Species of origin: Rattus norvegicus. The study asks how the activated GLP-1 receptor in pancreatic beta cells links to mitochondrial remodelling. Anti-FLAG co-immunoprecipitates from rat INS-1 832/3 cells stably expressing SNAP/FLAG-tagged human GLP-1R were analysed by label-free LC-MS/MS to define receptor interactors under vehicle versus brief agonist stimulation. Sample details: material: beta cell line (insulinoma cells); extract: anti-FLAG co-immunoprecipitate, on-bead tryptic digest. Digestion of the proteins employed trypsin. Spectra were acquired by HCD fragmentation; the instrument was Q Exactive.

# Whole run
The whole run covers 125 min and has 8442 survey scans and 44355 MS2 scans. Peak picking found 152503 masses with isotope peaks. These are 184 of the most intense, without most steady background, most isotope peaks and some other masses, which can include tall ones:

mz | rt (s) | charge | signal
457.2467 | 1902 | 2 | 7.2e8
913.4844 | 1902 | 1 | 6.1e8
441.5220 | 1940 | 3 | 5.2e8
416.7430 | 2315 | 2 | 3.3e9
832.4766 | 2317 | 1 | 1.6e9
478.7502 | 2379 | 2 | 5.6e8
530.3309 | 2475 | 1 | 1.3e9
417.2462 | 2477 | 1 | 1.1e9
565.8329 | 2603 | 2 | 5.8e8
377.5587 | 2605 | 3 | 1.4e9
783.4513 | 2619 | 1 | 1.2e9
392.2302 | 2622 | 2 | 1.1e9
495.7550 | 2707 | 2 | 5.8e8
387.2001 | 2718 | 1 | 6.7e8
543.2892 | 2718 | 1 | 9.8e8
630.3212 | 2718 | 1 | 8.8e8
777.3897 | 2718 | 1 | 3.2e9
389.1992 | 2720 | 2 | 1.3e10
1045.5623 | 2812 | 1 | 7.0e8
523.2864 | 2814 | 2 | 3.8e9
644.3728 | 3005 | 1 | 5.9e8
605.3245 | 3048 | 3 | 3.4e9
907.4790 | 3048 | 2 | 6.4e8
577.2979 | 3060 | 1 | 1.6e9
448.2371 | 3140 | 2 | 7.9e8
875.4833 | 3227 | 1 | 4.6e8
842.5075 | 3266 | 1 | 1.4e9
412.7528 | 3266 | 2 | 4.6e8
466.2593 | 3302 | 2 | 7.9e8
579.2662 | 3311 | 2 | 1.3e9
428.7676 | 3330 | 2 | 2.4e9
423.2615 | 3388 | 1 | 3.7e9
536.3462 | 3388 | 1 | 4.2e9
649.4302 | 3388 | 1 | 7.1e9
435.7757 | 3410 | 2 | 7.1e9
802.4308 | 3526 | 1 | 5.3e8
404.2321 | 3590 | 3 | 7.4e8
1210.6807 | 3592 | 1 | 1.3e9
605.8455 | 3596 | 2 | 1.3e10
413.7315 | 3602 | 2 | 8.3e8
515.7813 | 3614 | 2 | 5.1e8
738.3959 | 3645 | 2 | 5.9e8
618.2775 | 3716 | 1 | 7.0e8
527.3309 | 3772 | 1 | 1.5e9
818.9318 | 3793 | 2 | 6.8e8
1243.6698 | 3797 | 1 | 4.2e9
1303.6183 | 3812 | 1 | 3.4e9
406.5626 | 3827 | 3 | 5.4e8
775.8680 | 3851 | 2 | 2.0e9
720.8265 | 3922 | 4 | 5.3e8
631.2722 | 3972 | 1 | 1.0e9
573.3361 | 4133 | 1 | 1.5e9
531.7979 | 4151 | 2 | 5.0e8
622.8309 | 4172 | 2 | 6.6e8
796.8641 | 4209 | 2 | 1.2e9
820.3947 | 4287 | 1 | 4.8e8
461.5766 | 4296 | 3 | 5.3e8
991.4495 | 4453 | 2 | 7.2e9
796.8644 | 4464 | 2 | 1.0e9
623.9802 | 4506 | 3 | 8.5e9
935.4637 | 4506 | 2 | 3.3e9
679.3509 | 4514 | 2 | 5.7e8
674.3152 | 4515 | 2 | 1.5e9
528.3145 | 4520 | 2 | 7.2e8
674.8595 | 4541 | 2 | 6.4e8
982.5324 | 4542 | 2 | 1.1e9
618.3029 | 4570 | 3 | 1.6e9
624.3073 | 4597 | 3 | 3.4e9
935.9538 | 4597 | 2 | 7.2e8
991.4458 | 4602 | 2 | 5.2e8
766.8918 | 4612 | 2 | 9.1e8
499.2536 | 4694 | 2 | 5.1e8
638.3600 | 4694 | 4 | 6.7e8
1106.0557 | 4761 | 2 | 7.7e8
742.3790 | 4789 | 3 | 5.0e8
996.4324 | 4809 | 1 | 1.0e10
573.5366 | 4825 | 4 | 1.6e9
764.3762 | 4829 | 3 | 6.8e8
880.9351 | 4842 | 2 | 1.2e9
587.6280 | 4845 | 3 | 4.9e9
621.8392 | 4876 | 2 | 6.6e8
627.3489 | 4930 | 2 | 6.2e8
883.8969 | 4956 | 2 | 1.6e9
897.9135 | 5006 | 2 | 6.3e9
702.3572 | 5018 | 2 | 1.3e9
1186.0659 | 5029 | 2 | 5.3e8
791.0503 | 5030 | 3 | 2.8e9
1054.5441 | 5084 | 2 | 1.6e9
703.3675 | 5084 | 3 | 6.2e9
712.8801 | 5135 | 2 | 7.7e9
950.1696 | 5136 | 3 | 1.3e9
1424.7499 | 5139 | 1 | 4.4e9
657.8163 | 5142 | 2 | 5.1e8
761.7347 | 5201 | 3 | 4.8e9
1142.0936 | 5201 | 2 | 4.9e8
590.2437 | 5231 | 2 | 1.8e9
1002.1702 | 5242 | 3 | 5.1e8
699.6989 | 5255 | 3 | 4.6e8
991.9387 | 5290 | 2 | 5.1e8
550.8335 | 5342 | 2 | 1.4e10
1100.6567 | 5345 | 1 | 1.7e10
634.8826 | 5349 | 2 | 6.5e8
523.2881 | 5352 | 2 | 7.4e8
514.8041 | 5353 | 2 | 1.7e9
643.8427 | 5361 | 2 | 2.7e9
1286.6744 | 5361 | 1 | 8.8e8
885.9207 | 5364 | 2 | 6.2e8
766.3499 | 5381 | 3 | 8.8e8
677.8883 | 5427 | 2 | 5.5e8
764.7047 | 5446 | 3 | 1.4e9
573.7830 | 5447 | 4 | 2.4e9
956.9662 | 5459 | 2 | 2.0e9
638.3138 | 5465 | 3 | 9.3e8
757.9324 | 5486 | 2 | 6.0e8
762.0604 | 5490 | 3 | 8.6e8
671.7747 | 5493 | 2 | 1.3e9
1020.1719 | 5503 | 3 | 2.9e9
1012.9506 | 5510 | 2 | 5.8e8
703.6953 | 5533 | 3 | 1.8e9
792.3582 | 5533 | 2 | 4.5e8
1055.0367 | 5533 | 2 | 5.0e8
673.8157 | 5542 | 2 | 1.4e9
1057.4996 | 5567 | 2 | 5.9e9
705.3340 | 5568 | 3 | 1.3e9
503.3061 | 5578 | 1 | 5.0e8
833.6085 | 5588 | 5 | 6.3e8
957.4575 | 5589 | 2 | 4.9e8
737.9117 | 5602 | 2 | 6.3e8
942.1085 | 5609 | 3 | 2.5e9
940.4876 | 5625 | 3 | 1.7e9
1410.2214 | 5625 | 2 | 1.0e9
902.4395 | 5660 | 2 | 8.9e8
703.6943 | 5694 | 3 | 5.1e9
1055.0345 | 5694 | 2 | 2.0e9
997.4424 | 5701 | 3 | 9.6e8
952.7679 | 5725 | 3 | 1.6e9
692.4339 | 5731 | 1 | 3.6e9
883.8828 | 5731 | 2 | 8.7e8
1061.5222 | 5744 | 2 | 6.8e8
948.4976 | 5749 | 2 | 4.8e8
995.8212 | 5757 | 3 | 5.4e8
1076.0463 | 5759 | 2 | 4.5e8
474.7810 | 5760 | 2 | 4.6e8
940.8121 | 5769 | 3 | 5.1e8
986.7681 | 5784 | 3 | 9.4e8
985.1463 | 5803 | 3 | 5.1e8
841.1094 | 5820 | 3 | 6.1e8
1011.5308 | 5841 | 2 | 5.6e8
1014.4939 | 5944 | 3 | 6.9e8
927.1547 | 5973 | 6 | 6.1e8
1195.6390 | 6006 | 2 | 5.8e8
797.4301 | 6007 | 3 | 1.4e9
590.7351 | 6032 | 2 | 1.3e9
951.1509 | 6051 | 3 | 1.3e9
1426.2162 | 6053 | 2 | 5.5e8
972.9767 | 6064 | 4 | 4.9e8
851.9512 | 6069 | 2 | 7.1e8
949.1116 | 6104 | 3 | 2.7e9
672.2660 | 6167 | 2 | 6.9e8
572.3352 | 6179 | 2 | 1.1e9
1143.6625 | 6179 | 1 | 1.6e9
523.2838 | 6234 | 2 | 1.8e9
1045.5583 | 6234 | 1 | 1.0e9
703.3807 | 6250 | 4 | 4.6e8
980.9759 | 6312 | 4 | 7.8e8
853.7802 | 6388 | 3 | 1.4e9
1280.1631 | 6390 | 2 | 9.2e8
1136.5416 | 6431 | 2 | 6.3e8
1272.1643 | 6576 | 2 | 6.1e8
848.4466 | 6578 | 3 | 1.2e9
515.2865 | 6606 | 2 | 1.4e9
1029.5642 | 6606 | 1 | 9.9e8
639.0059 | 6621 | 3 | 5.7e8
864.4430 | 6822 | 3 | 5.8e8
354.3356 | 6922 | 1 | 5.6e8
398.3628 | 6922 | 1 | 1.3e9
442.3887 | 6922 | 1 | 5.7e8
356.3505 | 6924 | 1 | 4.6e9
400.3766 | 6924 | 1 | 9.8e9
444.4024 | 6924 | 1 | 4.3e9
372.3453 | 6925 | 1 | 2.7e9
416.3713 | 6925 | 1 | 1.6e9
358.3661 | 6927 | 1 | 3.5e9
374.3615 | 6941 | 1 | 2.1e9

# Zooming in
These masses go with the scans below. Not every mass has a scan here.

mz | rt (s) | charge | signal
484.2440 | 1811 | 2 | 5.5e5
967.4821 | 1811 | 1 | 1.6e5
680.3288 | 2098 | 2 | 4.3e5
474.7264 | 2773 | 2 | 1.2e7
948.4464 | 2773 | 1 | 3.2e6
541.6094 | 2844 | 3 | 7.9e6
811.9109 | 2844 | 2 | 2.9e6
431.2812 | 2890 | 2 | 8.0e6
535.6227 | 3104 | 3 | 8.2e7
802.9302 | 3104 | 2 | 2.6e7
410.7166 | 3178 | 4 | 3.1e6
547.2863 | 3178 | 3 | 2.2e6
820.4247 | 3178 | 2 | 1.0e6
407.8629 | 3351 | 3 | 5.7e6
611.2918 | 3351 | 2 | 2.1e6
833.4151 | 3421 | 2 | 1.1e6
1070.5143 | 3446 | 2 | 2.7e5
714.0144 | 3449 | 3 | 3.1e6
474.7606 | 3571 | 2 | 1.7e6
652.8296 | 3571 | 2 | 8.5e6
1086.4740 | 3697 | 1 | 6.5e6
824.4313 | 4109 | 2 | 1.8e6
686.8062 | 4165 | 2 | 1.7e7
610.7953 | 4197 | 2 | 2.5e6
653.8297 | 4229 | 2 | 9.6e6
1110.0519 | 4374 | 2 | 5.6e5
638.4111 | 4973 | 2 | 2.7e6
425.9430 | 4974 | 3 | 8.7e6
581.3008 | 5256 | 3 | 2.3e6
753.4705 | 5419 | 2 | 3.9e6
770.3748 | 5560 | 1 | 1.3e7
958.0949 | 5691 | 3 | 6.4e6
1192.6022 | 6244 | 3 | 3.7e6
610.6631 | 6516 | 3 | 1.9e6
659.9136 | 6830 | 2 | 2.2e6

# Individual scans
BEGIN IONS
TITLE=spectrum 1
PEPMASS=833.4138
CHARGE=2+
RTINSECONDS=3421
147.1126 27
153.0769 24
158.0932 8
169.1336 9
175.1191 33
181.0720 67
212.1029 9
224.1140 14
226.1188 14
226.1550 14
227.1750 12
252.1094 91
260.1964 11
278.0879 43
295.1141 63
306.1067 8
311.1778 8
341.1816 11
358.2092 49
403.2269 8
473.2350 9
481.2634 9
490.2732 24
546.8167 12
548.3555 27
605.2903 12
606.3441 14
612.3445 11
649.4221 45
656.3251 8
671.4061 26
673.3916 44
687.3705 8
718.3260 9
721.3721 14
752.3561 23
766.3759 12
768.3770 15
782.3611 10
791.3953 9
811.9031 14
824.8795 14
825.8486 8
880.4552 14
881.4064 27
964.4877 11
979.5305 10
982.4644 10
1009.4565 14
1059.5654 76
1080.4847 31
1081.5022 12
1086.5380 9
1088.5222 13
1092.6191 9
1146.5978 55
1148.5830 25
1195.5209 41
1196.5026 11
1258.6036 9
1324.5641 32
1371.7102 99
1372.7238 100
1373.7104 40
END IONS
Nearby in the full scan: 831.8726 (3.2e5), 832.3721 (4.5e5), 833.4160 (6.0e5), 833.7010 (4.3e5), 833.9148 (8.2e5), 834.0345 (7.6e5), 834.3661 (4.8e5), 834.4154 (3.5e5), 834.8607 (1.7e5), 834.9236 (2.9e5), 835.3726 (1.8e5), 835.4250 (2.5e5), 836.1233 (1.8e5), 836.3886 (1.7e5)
Potential peptides:
1. [+43.0058]-HNPQSPLQDSSATLK: strong
Assignments: 147.1126 y1; 260.1964 y2; 606.3441 y6; 721.3721 y7; 1059.5654 y10; 1146.5978 y11; 1371.7102 y13; 181.0720 b1; 295.1141 b2; 473.2350 b8++; 278.0879 b2-NH3; 153.0769 a1; 1372.7238 y13 isotope

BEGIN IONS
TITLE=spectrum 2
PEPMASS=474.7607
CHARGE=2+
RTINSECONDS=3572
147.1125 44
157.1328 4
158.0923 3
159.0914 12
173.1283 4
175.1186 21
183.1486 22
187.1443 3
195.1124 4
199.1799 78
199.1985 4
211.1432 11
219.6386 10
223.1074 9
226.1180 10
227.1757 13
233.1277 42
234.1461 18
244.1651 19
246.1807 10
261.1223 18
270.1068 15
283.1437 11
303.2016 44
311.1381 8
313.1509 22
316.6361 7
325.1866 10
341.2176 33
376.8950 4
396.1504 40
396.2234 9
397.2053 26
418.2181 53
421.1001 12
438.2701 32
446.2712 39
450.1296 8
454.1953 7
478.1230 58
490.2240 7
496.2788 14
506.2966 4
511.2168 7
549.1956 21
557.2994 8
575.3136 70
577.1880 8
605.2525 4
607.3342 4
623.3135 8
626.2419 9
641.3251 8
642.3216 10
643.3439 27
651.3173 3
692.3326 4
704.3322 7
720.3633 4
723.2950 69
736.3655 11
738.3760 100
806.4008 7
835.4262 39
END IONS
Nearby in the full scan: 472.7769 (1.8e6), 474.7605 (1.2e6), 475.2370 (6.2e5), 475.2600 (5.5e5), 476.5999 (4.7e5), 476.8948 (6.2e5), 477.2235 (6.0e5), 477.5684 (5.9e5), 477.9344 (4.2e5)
Potential peptides:
1. LPYEGLTR: very strong
Assignments: 175.1186 y1; 446.2712 y4; 575.3136 y5; 738.3760 y6; 835.4262 y7; 418.2181 y7++; 211.1432 b2; 158.0923 y1-NH3; 557.2994 y5-H2O; 720.3633 y6-H2O; 183.1486 a2

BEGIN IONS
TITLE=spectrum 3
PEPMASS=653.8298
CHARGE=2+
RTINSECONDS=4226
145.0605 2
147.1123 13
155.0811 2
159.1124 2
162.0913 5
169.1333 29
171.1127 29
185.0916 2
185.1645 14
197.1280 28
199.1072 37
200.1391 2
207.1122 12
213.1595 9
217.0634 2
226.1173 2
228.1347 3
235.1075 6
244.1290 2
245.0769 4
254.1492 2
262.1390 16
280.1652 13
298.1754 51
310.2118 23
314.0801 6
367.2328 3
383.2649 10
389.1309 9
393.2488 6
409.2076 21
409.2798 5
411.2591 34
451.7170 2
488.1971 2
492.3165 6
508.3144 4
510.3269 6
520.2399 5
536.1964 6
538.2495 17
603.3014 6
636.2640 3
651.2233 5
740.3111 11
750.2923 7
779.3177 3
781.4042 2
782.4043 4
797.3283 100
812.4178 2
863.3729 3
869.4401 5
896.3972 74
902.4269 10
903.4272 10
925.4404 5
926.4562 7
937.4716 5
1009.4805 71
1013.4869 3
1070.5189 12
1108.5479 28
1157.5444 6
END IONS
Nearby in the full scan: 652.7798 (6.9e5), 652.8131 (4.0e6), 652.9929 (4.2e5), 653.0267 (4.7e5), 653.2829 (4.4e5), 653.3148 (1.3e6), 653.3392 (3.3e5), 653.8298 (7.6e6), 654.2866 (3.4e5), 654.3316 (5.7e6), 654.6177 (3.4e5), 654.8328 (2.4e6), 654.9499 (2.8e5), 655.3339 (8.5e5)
Potential peptides:
1. TPVLVGSDEFDK: very strong
Assignments: 147.1123 y1; 262.1390 y2; 409.2076 y3; 538.2495 y4; 740.3111 y6; 797.3283 y7; 896.3972 y8; 1009.4805 y9; 1108.5479 y10; 603.3014 y11++; 199.1072 b2; 298.1754 b3; 411.2591 b4; 510.3269 b5; 244.1290 y2-H2O; 520.2399 y4-H2O; 779.3177 y7-H2O; 280.1652 b3-H2O; 393.2488 b4-H2O; 492.3165 b5-H2O; 171.1127 a2; 383.2649 a4; 145.0605 GS internal; 169.1333 PV-CO internal; 185.1645 VL-CO internal; 197.1280 PV internal; 213.1595 VL internal; 245.0769 DE internal; 310.2118 PVL internal; 389.1309 GSDE internal; 409.2798 PVLV internal

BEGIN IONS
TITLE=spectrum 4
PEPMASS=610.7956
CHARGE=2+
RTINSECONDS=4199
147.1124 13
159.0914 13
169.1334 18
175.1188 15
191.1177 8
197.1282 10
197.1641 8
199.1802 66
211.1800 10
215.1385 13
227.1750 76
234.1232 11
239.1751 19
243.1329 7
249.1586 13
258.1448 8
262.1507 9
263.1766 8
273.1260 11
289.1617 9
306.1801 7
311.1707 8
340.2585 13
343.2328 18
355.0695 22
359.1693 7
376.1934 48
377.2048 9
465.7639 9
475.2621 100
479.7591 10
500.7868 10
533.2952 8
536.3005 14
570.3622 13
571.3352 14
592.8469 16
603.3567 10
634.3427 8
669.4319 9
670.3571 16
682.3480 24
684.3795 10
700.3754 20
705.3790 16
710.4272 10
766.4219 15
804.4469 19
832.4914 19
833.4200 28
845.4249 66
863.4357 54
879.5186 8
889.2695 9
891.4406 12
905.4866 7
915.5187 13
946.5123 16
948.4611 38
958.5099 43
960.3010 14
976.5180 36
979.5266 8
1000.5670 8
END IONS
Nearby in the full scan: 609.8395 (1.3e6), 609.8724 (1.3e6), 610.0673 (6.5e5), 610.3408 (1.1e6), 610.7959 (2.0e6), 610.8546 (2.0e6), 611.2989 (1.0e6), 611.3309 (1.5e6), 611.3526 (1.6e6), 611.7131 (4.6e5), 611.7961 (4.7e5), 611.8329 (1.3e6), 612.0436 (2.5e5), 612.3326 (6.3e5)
Potential peptides:
1. [+42.0106]-MVGGEATSAVEK: strong
Assignments: 147.1124 y1; 533.2952 y5; 634.3427 y6; 705.3790 y7; 891.4406 y9; 948.4611 y10; 273.1260 b2; 258.1448 y2-H2O
Likely also present: LEM[+15.9949]YVLNPVK, 2+, precursor 611.33. Ions: 243.1329 b2; 343.2328 y3; 570.3622 y5; 669.4319 y6; 832.4914 y7; 979.5266 y8

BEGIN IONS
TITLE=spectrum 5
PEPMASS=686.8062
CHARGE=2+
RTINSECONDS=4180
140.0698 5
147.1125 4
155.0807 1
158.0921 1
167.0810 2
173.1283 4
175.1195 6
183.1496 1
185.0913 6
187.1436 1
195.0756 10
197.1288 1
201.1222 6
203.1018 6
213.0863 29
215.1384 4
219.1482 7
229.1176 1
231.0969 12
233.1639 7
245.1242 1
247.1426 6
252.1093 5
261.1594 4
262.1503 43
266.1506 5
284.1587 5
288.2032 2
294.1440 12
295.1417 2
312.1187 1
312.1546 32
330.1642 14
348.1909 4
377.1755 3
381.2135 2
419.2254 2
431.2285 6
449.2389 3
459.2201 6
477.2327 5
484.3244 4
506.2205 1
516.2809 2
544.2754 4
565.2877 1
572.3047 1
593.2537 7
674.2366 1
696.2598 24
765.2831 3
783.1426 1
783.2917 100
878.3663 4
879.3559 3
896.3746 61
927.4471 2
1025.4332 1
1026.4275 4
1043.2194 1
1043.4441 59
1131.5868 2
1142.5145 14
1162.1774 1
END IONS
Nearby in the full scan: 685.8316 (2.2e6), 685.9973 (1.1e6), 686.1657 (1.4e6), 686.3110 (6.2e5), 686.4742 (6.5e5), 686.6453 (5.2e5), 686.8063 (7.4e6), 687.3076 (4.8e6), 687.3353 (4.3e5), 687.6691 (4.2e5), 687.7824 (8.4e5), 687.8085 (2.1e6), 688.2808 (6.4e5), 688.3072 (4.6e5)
Potential peptides:
1. ETVFLSCSEDSR: very strong
Assignments: 175.1195 y1; 262.1503 y2; 377.1755 y3; 506.2205 y4; 593.2537 y5; 696.2598 y6; 783.2917 y7; 896.3746 y8; 1043.4441 y9; 1142.5145 y10; 231.0969 b2; 330.1642 b3; 477.2327 b4; 158.0921 y1-NH3; 245.1242 y2-NH3; 765.2831 y7-H2O; 878.3663 y8-H2O; 879.3559 y8-NH3; 1025.4332 y9-H2O; 213.0863 b2-H2O; 312.1546 b3-H2O; 459.2201 b4-H2O; 572.3047 b5-H2O; 203.1018 a2; 449.2389 a4; 173.1283 TV-CO internal; 201.1222 TV internal; 219.1482 VF-CO internal; 233.1639 FL-CO internal; 247.1426 VF internal; 261.1594 FL internal; 348.1909 TVF internal

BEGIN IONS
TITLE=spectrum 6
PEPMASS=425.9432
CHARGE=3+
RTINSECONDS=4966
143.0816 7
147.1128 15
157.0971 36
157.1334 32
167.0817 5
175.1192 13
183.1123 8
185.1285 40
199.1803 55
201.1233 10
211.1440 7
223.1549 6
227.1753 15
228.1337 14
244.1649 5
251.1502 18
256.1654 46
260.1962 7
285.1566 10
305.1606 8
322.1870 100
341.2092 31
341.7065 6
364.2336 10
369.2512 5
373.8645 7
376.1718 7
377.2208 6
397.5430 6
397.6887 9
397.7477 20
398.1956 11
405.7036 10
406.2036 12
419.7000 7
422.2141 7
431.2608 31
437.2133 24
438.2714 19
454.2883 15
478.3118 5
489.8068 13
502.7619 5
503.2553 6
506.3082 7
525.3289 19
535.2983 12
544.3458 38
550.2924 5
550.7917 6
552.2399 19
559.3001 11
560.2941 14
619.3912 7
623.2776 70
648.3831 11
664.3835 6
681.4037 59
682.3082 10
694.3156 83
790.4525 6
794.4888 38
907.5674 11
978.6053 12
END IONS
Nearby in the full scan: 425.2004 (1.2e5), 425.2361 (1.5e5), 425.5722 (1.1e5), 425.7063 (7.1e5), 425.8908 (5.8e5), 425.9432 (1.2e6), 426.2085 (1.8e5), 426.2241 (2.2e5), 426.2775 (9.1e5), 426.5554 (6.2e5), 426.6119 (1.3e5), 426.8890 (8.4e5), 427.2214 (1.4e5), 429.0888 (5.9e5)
Potential peptides:
1. ILAAILHLGNLK: very strong
Assignments: 147.1128 y1; 260.1962 y2; 431.2608 y4; 544.3458 y5; 681.4037 y6; 341.2092 y6++; 794.4888 y7; 397.7477 y7++; 907.5674 y8; 454.2883 y8++; 978.6053 y9; 489.8068 y9++; 525.3289 y10++; 227.1753 b2; 369.2512 b4; 664.3835 y6-NH3; 199.1803 a2; 256.1654 LAA internal; 285.1566 LGN internal; 364.2336 ILH internal; 422.2141 HLGN internal

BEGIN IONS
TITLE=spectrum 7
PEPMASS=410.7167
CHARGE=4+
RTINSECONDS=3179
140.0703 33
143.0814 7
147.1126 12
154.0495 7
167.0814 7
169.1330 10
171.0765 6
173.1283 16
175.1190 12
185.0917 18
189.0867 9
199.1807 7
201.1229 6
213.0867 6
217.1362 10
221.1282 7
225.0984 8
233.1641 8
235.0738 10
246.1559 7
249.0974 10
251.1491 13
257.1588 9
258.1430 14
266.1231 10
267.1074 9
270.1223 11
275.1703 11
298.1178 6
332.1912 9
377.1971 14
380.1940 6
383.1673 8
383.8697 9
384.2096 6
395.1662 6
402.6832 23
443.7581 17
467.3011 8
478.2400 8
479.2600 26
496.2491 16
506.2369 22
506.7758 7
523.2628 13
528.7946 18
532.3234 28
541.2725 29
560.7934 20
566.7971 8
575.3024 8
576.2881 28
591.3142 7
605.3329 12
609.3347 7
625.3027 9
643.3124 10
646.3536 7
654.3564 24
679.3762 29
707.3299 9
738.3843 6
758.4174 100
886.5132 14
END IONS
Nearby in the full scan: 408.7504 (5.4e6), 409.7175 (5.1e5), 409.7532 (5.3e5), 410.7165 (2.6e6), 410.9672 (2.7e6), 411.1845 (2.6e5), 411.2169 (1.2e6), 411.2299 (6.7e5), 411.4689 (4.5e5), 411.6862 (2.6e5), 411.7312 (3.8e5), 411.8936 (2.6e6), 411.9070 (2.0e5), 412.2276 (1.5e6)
Potential peptides:
1. ETFLHSSALIEHQK: strong
Assignments: 147.1126 y1; 275.1703 y2; 541.2725 y4; 654.3564 y5; 506.7758 y9++; 575.3024 y10++; 383.8697 y10+++; 257.1588 y2-H2O; 258.1430 y2-NH3; 523.2628 y4-H2O; 566.7971 y10-NH3++; 213.0867 b2-H2O

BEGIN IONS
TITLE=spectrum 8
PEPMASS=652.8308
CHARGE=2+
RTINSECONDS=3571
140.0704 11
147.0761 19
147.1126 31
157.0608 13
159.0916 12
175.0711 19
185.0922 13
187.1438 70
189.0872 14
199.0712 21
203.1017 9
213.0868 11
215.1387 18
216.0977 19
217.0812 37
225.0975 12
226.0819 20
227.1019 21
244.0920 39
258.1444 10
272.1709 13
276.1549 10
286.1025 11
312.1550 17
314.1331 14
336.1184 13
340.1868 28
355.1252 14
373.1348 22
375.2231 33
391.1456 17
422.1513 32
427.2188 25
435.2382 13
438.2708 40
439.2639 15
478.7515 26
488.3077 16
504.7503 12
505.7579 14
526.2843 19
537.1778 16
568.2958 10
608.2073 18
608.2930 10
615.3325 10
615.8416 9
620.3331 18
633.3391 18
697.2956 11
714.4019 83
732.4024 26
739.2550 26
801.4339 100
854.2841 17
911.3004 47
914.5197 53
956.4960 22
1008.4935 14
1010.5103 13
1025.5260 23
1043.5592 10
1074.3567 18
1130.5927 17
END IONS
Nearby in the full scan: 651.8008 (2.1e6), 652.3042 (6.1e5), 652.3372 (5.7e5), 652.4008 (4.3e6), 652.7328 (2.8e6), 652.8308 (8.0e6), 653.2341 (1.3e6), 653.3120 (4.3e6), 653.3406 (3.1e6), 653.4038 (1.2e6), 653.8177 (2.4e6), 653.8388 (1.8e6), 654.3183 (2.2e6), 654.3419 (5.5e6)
Potential peptides:
1. SSSELSPEIVEK: very strong
Assignments: 147.1126 y1; 276.1549 y2; 375.2231 y3; 488.3077 y4; 714.4019 y6; 801.4339 y7; 914.5197 y8; 1043.5592 y9; 1130.5927 y10; 175.0711 b2; 391.1456 b4; 258.1444 y2-H2O; 157.0608 b2-H2O; 244.0920 b3-H2O; 373.1348 b4-H2O; 147.0761 a2; 314.1331 SPE internal; 340.1868 PEI internal; 427.2188 ELSP internal; 568.2958 PEIVE internal

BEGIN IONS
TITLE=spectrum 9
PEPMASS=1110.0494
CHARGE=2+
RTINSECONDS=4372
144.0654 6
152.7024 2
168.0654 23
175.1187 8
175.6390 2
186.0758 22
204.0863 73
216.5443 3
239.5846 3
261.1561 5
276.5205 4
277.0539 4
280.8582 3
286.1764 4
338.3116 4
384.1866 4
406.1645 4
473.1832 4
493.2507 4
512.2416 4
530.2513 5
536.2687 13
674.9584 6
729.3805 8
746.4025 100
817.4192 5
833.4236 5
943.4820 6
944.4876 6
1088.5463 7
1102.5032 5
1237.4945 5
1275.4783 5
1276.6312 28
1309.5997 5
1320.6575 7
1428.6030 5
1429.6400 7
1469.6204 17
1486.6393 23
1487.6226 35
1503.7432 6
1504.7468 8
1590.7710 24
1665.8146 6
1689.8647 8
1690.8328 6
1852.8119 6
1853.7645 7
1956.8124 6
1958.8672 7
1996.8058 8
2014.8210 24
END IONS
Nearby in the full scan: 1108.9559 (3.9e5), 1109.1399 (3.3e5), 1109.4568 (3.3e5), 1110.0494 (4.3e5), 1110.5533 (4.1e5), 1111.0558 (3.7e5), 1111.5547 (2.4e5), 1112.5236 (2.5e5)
Potential peptides:
1. ATTGAQVSNLGMENVPLSSTNK: strong
Assignments: 261.1561 y2; 536.2687 y5; 746.4025 y7; 1088.5463 y10; 1276.6312 y12; 1503.7432 y14; 1590.7710 y15; 1689.8647 y16; 530.2513 b6; 943.4820 b10; 729.3805 y7-NH3; 384.1866 b5-H2O; 512.2416 b6-H2O; 1665.8146 b17-H2O; 944.4876 b10 isotope; 1504.7468 y14 isotope

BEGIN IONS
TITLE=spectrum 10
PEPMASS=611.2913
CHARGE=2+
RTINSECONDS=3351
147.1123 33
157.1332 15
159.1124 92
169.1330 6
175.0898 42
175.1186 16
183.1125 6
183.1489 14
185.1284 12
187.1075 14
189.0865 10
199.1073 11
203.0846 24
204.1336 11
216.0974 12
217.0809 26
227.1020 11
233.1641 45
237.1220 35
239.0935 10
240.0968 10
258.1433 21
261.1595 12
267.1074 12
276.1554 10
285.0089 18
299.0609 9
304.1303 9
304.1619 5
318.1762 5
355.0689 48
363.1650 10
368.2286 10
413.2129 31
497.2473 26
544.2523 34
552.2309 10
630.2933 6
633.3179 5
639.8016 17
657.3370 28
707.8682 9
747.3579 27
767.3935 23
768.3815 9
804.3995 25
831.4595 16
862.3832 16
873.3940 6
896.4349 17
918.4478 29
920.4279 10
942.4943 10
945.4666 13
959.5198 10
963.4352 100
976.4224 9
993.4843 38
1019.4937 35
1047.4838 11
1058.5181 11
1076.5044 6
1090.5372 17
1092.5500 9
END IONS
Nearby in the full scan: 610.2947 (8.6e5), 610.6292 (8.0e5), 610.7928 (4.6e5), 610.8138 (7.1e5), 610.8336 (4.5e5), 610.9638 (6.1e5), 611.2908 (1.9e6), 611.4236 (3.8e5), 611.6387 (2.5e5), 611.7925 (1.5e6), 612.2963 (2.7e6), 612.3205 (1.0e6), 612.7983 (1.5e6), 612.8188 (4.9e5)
Potential peptides:
1. MATNFLMHEK: very strong
Assignments: 147.1123 y1; 276.1554 y2; 413.2129 y3; 544.2523 y4; 657.3370 y5; 804.3995 y6; 918.4478 y7; 1019.4937 y8; 1090.5372 y9; 203.0846 b2; 304.1303 b3; 258.1433 y2-H2O; 175.0898 a2; 363.1650 TNF internal

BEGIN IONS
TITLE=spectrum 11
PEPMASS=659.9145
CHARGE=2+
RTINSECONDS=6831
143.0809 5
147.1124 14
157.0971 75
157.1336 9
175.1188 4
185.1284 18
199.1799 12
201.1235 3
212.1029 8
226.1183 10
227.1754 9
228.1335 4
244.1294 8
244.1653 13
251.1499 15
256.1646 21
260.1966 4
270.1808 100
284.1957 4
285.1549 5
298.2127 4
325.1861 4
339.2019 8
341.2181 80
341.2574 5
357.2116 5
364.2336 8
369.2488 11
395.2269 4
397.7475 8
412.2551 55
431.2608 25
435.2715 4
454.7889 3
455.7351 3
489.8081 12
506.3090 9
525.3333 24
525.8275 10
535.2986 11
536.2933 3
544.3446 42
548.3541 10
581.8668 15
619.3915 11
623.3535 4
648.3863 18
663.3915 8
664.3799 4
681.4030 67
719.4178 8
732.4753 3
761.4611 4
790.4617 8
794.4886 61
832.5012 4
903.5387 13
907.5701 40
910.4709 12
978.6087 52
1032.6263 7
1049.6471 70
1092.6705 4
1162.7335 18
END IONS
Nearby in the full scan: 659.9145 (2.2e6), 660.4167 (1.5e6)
Against scan 6, the neutral mass is about 43.01 Da heavier. Recurring here: that scan's y4, y5, y6, y7, y7++, y8, y9 and y9++. Shifted by that mass: that scan's b2 to 270.1808, b4 to 412.2551.
Potential peptides:
1. [+43.0058]-ILAAILHLGNLK: strong
Assignments: 147.1124 y1; 260.1966 y2; 431.2608 y4; 544.3446 y5; 681.4030 y6; 794.4886 y7; 397.7475 y7++; 907.5701 y8; 978.6087 y9; 489.8081 y9++; 1049.6471 y10; 1162.7335 y11; 581.8668 y11++; 157.0971 b1; 270.1808 b2; 341.2181 b3; 412.2551 b4; 525.3333 b5; 357.2116 y3-NH3; 664.3799 y6-NH3; 1032.6263 y10-NH3; 143.0809 AA internal; 157.1336 LA-CO internal; 185.1284 LA internal; 199.1799 IL-CO internal; 227.1754 IL internal; 228.1335 NL internal; 251.1499 LH internal; 256.1646 LAA internal; 285.1549 LGN internal; 298.2127 AIL internal; 364.2336 ILH internal; 369.2488 LAAI internal; 435.2715 AILH internal

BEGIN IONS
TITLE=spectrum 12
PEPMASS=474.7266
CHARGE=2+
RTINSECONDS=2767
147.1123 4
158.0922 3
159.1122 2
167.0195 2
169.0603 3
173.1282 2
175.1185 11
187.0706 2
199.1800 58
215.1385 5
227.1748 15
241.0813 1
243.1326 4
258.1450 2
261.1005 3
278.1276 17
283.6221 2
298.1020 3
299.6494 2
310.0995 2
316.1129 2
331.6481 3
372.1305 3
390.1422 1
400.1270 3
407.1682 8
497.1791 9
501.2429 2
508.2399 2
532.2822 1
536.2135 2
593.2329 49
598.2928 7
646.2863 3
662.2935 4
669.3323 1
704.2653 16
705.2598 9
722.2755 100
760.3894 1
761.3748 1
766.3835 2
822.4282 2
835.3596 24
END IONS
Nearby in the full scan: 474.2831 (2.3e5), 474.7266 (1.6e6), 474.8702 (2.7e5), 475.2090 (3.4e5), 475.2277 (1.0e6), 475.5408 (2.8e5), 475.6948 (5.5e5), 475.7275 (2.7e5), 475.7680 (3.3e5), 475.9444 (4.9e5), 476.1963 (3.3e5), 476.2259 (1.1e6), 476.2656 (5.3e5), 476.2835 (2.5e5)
Potential peptides:
1. LLEGEECR: very strong
Assignments: 175.1185 y1; 278.1276 y2; 407.1682 y3; 536.2135 y4; 593.2329 y5; 722.2755 y6; 835.3596 y7; 227.1748 b2; 158.0922 y1-NH3; 261.1005 y2-NH3; 390.1422 y3-NH3; 704.2653 y6-H2O; 199.1800 a2; 169.0603 EG-H2O internal; 187.0706 EG internal; 215.1385 LE-CO internal; 243.1326 LE internal; 298.1020 EGE-H2O internal; 316.1129 EGE internal

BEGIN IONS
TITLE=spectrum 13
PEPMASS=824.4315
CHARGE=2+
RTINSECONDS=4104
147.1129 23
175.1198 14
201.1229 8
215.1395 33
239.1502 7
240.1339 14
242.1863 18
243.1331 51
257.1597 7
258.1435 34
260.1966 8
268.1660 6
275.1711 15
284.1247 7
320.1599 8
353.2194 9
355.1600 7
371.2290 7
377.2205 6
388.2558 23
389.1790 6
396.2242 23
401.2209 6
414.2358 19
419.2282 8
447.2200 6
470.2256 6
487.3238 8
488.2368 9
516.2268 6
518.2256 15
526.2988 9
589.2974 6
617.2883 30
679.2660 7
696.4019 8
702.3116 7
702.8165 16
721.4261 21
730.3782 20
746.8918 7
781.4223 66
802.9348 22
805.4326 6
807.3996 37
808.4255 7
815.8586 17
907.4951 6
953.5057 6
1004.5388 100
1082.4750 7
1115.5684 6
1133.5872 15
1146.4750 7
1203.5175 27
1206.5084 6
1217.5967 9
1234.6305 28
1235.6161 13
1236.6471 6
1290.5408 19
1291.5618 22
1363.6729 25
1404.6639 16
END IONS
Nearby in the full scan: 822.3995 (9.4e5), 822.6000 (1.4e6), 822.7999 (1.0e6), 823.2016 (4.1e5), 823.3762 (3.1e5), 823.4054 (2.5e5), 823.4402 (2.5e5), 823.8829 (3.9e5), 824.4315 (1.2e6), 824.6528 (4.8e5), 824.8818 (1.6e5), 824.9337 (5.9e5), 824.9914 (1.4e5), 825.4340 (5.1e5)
Potential peptides:
1. [+43.0058]-LKETEPGEAYVIQK: moderate
2. LK[+43.0058]ETEPGEAYVIQK: very weak
Positional isomers that this scan does not fully resolve.
Assignments, assuming the first: 147.1129 y1; 275.1711 y2; 388.2558 y3; 487.3238 y4; 721.4261 y6; 907.4951 y8; 1004.5388 y9; 1133.5872 y10; 1234.6305 y11; 1363.6729 y12; 414.2358 b3; 257.1597 y2-H2O; 258.1435 y2-NH3; 371.2290 y3-NH3; 1115.5684 y10-H2O; 1217.5967 y11-NH3; 268.1660 b2-NH3; 396.2242 b3-H2O; 284.1247 EPG internal; 355.1600 PGEA internal; 488.2368 KETE internal; 518.2256 PGEAY internal

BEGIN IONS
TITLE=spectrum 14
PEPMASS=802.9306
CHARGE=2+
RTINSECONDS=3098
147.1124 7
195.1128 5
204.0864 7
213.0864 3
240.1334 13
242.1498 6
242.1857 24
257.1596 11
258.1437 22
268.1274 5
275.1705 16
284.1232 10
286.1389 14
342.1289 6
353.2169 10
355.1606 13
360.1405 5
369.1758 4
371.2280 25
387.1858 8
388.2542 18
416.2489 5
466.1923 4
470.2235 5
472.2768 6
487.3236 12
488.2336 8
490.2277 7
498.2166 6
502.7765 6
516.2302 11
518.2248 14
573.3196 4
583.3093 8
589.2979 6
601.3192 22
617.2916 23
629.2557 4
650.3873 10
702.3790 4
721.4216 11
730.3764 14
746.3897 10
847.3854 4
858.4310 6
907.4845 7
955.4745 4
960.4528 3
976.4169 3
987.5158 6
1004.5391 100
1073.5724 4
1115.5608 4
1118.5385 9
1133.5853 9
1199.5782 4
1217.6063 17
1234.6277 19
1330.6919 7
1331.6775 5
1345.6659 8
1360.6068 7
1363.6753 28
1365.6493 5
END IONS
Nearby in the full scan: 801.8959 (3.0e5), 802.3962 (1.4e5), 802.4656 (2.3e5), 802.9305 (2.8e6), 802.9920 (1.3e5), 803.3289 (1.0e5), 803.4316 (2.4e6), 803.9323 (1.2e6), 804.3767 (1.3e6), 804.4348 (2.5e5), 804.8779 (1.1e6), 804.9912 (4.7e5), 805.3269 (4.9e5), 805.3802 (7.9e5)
Potential peptides:
1. LKETEPGEAYVIQK: very strong
Assignments: 147.1124 y1; 275.1705 y2; 388.2542 y3; 487.3236 y4; 650.3873 y5; 721.4216 y6; 907.4845 y8; 1004.5391 y9; 502.7765 y9++; 1133.5853 y10; 1234.6277 y11; 1363.6753 y12; 746.3897 y13++; 242.1857 b2; 371.2280 b3; 472.2768 b4; 601.3192 b5; 955.4745 b9; 1118.5385 b10; 1217.6063 b11; 1330.6919 b12; 257.1596 y2-H2O; 258.1437 y2-NH3; 987.5158 y9-NH3; 1115.5608 y10-H2O; 1345.6659 y12-H2O; 353.2169 b3-H2O; 583.3093 b5-H2O; 1199.5782 b11-H2O; 242.1498 IQ internal; 284.1232 EPG internal; 342.1289 ETE-H2O internal; 355.1606 PGEA internal; 360.1405 ETE internal; 488.2336 KETE internal; 518.2248 PGEAY internal; 617.2916 PGEAYV internal

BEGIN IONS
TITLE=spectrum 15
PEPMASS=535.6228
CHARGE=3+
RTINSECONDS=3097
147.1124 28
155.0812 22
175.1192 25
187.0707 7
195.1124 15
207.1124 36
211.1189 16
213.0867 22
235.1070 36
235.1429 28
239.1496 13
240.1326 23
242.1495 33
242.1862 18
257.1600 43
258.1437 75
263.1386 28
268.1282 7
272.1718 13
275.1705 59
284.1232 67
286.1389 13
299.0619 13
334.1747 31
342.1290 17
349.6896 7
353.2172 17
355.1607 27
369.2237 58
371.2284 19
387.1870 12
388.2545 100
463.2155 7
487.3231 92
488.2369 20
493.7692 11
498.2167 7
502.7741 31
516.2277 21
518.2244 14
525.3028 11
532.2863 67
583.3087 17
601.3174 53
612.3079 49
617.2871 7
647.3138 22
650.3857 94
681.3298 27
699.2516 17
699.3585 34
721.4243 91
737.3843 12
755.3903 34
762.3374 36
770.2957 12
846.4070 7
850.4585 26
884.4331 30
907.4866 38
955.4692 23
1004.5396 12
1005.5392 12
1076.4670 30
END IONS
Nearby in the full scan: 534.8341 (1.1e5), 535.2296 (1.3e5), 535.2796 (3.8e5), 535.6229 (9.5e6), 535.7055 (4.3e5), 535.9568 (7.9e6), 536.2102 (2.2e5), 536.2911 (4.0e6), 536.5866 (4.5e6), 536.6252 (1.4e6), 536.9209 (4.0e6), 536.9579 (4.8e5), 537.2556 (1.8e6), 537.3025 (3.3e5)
The same neutral mass as scan 14, at another charge and at about the same time. Shared peaks include that scan's y2, y3, y4, y5, y6, y8, y9 and y9++.
Potential peptides:
1. LKETEPGEAYVIQK: very strong
Assignments: 147.1124 y1; 275.1705 y2; 388.2545 y3; 487.3231 y4; 650.3857 y5; 721.4243 y6; 850.4585 y7; 907.4866 y8; 1004.5396 y9; 502.7741 y9++; 242.1862 b2; 371.2284 b3; 601.3174 b5; 349.6896 b6++; 755.3903 b7; 884.4331 b8; 955.4692 b9; 257.1600 y2-H2O; 258.1437 y2-NH3; 493.7692 y9-H2O++; 353.2172 b3-H2O; 583.3087 b5-H2O; 737.3843 b7-H2O; 155.0812 PG internal; 187.0707 GE internal; 207.1124 AY-CO internal; 235.1070 AY internal; 235.1429 YV-CO internal; 242.1495 IQ internal; 263.1386 YV internal; 284.1232 EPG internal; 334.1747 AYV internal; 355.1607 PGEA internal; 463.2155 EAYV internal; 488.2369 KETE internal; 518.2244 PGEAY internal; 617.2871 PGEAYV internal; 1005.5392 y9 isotope
Likely also present: ARPATDSFDDYPPR, 3+, precursor 536.59. Ions: 175.1192 y1; 272.1718 y2; 369.2237 y3; 532.2863 y4; 612.3079 b6; 647.3138 y5; 762.3374 y6; 846.4070 b8; 1076.4670 b10

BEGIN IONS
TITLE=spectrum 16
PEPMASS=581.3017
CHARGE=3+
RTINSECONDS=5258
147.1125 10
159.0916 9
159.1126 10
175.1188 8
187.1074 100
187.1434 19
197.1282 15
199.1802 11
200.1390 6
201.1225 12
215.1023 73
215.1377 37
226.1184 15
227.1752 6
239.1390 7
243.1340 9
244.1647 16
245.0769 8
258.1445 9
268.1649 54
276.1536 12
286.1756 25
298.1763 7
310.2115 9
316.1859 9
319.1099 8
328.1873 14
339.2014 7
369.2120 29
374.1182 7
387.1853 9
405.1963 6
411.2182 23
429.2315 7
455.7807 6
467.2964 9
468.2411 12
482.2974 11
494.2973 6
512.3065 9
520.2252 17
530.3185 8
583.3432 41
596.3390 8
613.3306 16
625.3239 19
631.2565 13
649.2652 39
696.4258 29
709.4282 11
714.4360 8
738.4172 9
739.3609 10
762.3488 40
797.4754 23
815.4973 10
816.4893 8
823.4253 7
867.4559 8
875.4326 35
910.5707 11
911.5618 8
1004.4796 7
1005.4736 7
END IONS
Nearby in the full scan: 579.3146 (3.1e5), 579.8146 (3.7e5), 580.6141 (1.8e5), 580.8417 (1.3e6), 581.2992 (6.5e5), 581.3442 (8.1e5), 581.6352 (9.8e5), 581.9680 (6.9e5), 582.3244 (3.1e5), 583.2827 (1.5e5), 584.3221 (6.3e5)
Potential peptides:
1. [+43.0058]-DIKPQLELIEDEEK: weak
2. DIK[+43.0058]PQLELIEDEEK: very weak
Positional isomers that this scan does not fully resolve.
Assignments, assuming the first: 147.1125 y1; 276.1536 y2; 405.1963 y3; 520.2252 y4; 649.2652 y5; 762.3488 y6; 875.4326 y7; 1004.4796 y8; 625.3239 b5; 738.4172 b6; 867.4559 b7; 258.1445 y2-H2O; 387.1853 y3-H2O; 631.2565 y5-H2O; 339.2014 PQL internal; 374.1182 EDE internal; 467.2964 IKPQ internal; 468.2411 PQLE internal

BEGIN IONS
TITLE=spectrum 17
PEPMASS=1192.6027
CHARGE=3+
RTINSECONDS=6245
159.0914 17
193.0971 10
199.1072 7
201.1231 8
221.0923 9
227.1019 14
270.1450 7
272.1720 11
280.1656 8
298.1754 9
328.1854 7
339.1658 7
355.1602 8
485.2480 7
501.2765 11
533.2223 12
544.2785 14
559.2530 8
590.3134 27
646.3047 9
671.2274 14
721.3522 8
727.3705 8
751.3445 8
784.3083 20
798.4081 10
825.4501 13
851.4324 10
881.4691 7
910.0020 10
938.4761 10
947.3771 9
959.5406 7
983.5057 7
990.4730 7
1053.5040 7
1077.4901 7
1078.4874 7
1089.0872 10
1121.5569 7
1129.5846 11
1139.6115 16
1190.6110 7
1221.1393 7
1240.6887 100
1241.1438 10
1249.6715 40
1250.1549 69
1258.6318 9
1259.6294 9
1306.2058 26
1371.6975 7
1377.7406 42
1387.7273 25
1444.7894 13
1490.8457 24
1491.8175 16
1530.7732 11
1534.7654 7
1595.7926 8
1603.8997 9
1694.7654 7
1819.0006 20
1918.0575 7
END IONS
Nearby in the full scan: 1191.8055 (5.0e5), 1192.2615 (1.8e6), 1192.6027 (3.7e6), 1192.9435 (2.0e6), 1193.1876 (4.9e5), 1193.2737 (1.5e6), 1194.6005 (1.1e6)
Potential peptides:
1. GSEDQGNLYIGYTMQVGSAILHPSEITLVTGAPR via the M+1 peak: strong
Assignments: 272.1720 y2; 501.2765 y5; 1240.6887 y12; 1377.7406 y13; 1490.8457 y14; 1603.8997 y15; 1819.0006 y18; 910.0020 y18++; 1918.0575 y19; 959.5406 y19++; 1089.0872 y21++; 1139.6115 y22++; 1221.1393 y23++; 1249.6715 y24++; 1306.2058 y25++; 1387.7273 y26++; 1077.4901 b10; 1241.1438 y24-NH3++; 671.2274 b7-NH3; 784.3083 b8-NH3; 947.3771 b9-NH3; 193.0971 GY-CO internal; 201.1231 VT internal; 221.0923 GY internal; 1078.4874 b10 isotope

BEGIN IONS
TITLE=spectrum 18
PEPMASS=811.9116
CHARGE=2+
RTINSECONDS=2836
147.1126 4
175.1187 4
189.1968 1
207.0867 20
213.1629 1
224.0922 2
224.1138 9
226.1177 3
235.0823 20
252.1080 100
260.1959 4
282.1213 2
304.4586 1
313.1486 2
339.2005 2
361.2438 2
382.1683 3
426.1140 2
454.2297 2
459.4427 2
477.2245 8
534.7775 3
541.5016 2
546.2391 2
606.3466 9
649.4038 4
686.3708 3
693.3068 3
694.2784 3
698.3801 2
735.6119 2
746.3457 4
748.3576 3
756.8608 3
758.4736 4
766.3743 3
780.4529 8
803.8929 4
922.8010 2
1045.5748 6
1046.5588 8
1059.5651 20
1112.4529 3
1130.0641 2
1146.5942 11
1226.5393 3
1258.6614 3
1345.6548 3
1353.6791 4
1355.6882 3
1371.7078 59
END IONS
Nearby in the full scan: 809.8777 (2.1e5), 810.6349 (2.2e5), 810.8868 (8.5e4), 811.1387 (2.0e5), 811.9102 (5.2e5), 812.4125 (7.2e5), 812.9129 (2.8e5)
Compared with scan 1, the neutral mass is about 43.00 Da lighter. Recurring here: that scan's y1, y2, y6, y10, y11 and y13. Moved by the same mass: that scan's b2 to 252.1080.
Potential peptides:
1. HNPQSPLQDSSATLK: very strong
Assignments: 147.1126 y1; 260.1959 y2; 361.2438 y3; 606.3466 y6; 1059.5651 y10; 1146.5942 y11; 1371.7078 y13; 252.1080 b2; 477.2245 b4; 235.0823 b2-NH3; 546.2391 b5-H2O; 224.1138 a2; 226.1177 PQ internal; 313.1486 PQS internal; 339.2005 PLQ internal; 454.2297 PLQD internal

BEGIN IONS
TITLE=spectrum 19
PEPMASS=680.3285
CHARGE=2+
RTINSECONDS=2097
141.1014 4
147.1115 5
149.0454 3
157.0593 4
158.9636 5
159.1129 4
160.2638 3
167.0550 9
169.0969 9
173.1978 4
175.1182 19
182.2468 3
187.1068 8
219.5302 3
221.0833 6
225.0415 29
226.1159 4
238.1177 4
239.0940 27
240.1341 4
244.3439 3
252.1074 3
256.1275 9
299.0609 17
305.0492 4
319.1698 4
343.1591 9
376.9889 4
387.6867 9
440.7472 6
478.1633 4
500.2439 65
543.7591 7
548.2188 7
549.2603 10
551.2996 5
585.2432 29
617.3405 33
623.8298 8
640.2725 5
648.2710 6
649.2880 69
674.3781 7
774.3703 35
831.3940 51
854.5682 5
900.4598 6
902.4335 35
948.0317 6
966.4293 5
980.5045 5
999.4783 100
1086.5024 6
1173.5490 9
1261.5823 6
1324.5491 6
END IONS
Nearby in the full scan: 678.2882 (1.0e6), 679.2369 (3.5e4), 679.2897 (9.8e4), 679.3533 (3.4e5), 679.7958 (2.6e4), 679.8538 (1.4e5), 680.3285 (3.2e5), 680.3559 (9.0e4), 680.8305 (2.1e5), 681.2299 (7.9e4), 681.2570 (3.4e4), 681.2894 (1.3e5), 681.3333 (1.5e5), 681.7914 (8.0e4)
Potential peptides:
1. VSSSPAGPQGTSER: very strong
Assignments: 175.1182 y1; 549.2603 y5; 774.3703 y7; 387.6867 y7++; 831.3940 y8; 902.4335 y9; 999.4783 y10; 500.2439 y10++; 1086.5024 y11; 543.7591 y11++; 1173.5490 y12; 187.1068 b2; 169.0969 b2-H2O; 256.1275 b3-H2O; 343.1591 b4-H2O; 159.1129 a2; 226.1159 PQ internal

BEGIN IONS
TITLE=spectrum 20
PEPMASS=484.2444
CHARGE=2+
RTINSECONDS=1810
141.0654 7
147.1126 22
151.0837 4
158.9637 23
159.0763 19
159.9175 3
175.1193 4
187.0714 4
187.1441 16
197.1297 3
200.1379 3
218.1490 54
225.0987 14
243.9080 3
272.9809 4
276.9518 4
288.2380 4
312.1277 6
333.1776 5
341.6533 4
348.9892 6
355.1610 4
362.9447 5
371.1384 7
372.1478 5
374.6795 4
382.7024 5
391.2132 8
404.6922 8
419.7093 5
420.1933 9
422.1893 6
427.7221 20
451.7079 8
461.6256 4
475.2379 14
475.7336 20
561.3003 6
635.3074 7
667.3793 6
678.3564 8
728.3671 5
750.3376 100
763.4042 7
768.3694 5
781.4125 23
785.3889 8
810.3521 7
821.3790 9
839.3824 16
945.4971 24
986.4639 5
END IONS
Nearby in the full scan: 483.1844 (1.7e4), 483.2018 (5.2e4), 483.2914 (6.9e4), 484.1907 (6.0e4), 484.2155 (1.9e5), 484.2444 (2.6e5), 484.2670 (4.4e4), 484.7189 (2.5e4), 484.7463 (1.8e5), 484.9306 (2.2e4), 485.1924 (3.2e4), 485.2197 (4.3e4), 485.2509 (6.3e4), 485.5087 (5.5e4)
Potential peptides:
1. GENALKDAK with a sodium ion in place of a proton (+21.982 Da) (unlocalised): strong
Assignments: 147.1126 y1; 218.1490 y2; 355.1610 y3; 667.3793 y6; 781.4125 y7; 391.2132 y7++; 187.0714 b2; 372.1478 b4; 750.3376 b7; 821.3790 b8; 200.1379 y2-H2O; 763.4042 y7-H2O; 382.7024 y7-NH3++; 159.0763 a2; 475.2379 prec-H2O++; 475.7336 prec-NH3++

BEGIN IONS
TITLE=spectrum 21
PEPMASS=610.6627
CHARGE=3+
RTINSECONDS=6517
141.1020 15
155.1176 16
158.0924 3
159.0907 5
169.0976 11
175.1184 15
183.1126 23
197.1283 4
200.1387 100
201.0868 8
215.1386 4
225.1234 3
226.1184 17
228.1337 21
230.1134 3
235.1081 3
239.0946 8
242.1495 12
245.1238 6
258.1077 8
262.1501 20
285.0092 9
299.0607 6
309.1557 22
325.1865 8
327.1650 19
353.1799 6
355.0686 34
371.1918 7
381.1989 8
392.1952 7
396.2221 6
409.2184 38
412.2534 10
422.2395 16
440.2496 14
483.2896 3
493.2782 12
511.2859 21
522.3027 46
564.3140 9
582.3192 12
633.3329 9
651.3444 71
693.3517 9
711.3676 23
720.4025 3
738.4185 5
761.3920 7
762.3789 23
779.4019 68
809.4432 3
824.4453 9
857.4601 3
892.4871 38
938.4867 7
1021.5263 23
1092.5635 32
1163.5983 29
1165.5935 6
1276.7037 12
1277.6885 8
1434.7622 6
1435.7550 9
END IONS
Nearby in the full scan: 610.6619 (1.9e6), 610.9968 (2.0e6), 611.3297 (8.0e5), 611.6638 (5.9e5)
Potential peptides:
1. NLPAGTLAAELQEIFSR: very strong
Assignments: 175.1184 y1; 262.1501 y2; 409.2184 y3; 522.3027 y4; 651.3444 y5; 779.4019 y6; 892.4871 y7; 1021.5263 y8; 1092.5635 y9; 1163.5983 y10; 1434.7622 y13; 228.1337 b2; 325.1865 b3; 396.2221 b4; 738.4185 b8; 809.4432 b9; 938.4867 b10; 158.0924 y1-NH3; 245.1238 y2-NH3; 392.1952 y3-NH3; 633.3329 y5-H2O; 761.3920 y6-H2O; 762.3789 y6-NH3; 381.1989 y6-H2O++; 720.4025 b8-H2O; 200.1387 a2; 141.1020 PA-CO internal; 169.0976 PA internal; 197.1283 TL-H2O internal; 201.0868 AE internal; 215.1386 TL internal; 226.1184 PAG internal; 230.1134 AGT internal; 235.1081 FS internal; 242.1495 LQ internal; 258.1077 QE internal; 327.1650 PAGT internal; 353.1799 ELQ-H2O internal; 371.1918 ELQ internal; 440.2496 PAGTL internal; 511.2859 PAGTLA internal; 1435.7550 y13 isotope

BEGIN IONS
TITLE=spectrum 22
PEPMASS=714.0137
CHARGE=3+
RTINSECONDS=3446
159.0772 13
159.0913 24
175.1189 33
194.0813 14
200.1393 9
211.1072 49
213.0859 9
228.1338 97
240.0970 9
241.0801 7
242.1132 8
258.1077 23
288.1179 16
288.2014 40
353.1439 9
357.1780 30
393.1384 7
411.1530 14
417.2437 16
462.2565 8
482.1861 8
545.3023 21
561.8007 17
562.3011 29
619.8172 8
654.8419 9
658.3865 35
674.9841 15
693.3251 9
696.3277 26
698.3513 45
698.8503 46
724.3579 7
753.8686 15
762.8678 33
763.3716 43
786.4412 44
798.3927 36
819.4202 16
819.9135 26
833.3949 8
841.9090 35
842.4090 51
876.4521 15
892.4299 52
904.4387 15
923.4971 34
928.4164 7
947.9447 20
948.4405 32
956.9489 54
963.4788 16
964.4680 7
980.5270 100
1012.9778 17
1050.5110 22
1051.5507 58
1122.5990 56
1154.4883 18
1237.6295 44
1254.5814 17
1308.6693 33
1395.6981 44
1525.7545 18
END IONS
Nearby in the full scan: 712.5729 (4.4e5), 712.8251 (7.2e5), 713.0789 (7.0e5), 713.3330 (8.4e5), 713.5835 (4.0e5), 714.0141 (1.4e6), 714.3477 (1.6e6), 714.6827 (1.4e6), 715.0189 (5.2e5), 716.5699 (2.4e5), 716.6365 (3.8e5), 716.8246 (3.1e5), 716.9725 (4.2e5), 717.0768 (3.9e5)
Potential peptides:
1. VQETSAESADAAGHQLQELR: very strong
Assignments: 175.1189 y1; 288.2014 y2; 417.2437 y3; 545.3023 y4; 658.3865 y5; 786.4412 y6; 923.4971 y7; 462.2565 y7++; 980.5270 y8; 1051.5507 y9; 1122.5990 y10; 561.8007 y10++; 1237.6295 y11; 1308.6693 y12; 654.8419 y12++; 1395.6981 y13; 698.3513 y13++; 762.8678 y14++; 798.3927 y15++; 841.9090 y16++; 892.4299 y17++; 956.9489 y18++; 228.1338 b2; 357.1780 b3; 753.8686 y14-H2O++; 833.3949 y16-NH3++; 947.9447 y18-H2O++; 948.4405 y18-NH3++; 211.1072 b2-NH3; 200.1393 a2; 159.0772 SA internal; 240.0970 QE-H2O internal; 258.1077 QE internal; 288.1179 SAE internal; 698.8503 y13++ isotope; 763.3716 y14++ isotope; 842.4090 y16++ isotope

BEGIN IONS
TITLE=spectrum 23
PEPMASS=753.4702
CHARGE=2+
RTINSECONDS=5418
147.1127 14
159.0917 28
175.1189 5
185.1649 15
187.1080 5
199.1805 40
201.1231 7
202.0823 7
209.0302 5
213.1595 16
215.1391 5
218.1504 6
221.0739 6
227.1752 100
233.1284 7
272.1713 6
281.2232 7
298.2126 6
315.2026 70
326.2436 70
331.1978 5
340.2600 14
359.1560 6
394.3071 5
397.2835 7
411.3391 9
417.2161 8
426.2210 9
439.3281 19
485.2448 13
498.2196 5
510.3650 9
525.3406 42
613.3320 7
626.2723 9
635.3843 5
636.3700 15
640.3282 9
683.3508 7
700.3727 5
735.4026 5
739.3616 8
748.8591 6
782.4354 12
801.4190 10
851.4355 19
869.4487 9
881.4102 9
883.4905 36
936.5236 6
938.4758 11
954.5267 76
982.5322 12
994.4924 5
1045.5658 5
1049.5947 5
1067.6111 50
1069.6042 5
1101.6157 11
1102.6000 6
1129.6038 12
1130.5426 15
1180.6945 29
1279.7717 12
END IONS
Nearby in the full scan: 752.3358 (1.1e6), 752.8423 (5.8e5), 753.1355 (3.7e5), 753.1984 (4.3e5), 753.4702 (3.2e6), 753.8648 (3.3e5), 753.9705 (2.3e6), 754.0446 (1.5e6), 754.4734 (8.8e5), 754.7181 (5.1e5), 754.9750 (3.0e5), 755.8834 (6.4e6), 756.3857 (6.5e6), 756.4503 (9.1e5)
Potential peptides:
1. LLVILATEQPLPAK: very strong
Assignments: 147.1127 y1; 218.1504 y2; 315.2026 y3; 525.3406 y5; 782.4354 y7; 883.4905 y8; 954.5267 y9; 1067.6111 y10; 1180.6945 y11; 1279.7717 y12; 227.1752 b2; 326.2436 b3; 439.3281 b4; 201.1231 y2-NH3; 636.3700 y6-NH3; 936.5236 y9-H2O; 1049.5947 y10-H2O; 199.1805 a2; 185.1649 LV-CO internal; 213.1595 LV internal; 298.2126 ILA internal; 359.1560 TEQ internal; 397.2835 VILA internal

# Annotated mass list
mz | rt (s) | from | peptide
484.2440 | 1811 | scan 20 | GENALKDAK plus a sodium ion in place of a proton (+21.982 Da), site not determined
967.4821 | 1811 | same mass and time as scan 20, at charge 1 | GENALKDAK with a sodium ion in place of a proton (+21.982 Da) (unlocalised)
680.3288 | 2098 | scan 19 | VSSSPAGPQGTSER
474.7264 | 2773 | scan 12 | LLEGEECR
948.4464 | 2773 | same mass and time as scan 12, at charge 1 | LLEGEECR
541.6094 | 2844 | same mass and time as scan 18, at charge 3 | HNPQSPLQDSSATLK
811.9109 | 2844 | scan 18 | HNPQSPLQDSSATLK
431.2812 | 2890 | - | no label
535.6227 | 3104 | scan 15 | LKETEPGEAYVIQK
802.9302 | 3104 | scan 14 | LKETEPGEAYVIQK
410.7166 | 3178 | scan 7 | ETFLHSSALIEHQK
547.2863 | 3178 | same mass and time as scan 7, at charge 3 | ETFLHSSALIEHQK
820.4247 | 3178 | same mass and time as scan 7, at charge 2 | ETFLHSSALIEHQK
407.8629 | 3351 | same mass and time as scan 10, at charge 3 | MATNFLMHEK
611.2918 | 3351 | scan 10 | MATNFLMHEK
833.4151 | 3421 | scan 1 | [+43.0058]-HNPQSPLQDSSATLK
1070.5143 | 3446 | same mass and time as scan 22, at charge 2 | VQETSAESADAAGHQLQELR
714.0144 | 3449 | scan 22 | VQETSAESADAAGHQLQELR
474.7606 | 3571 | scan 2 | LPYEGLTR
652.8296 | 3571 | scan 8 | SSSELSPEIVEK
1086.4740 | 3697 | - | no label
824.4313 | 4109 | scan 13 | [+43.0058]-LKETEPGEAYVIQK (site uncertain)
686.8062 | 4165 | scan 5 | ETVFLSCSEDSR
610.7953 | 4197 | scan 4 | [+42.0106]-MVGGEATSAVEK
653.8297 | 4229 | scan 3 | TPVLVGSDEFDK
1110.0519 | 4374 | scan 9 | ATTGAQVSNLGMENVPLSSTNK
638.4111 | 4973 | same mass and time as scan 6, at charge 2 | ILAAILHLGNLK
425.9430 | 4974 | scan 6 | ILAAILHLGNLK
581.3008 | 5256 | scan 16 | [+43.0058]-DIKPQLELIEDEEK (uncertain)
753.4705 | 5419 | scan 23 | LLVILATEQPLPAK
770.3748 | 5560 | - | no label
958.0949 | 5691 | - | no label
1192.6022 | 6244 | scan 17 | GSEDQGNLYIGYTMQVGSAILHPSEITLVTGAPR via the M+1 peak
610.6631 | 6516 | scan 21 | NLPAGTLAAELQEIFSR
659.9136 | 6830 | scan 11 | [+43.0058]-ILAAILHLGNLK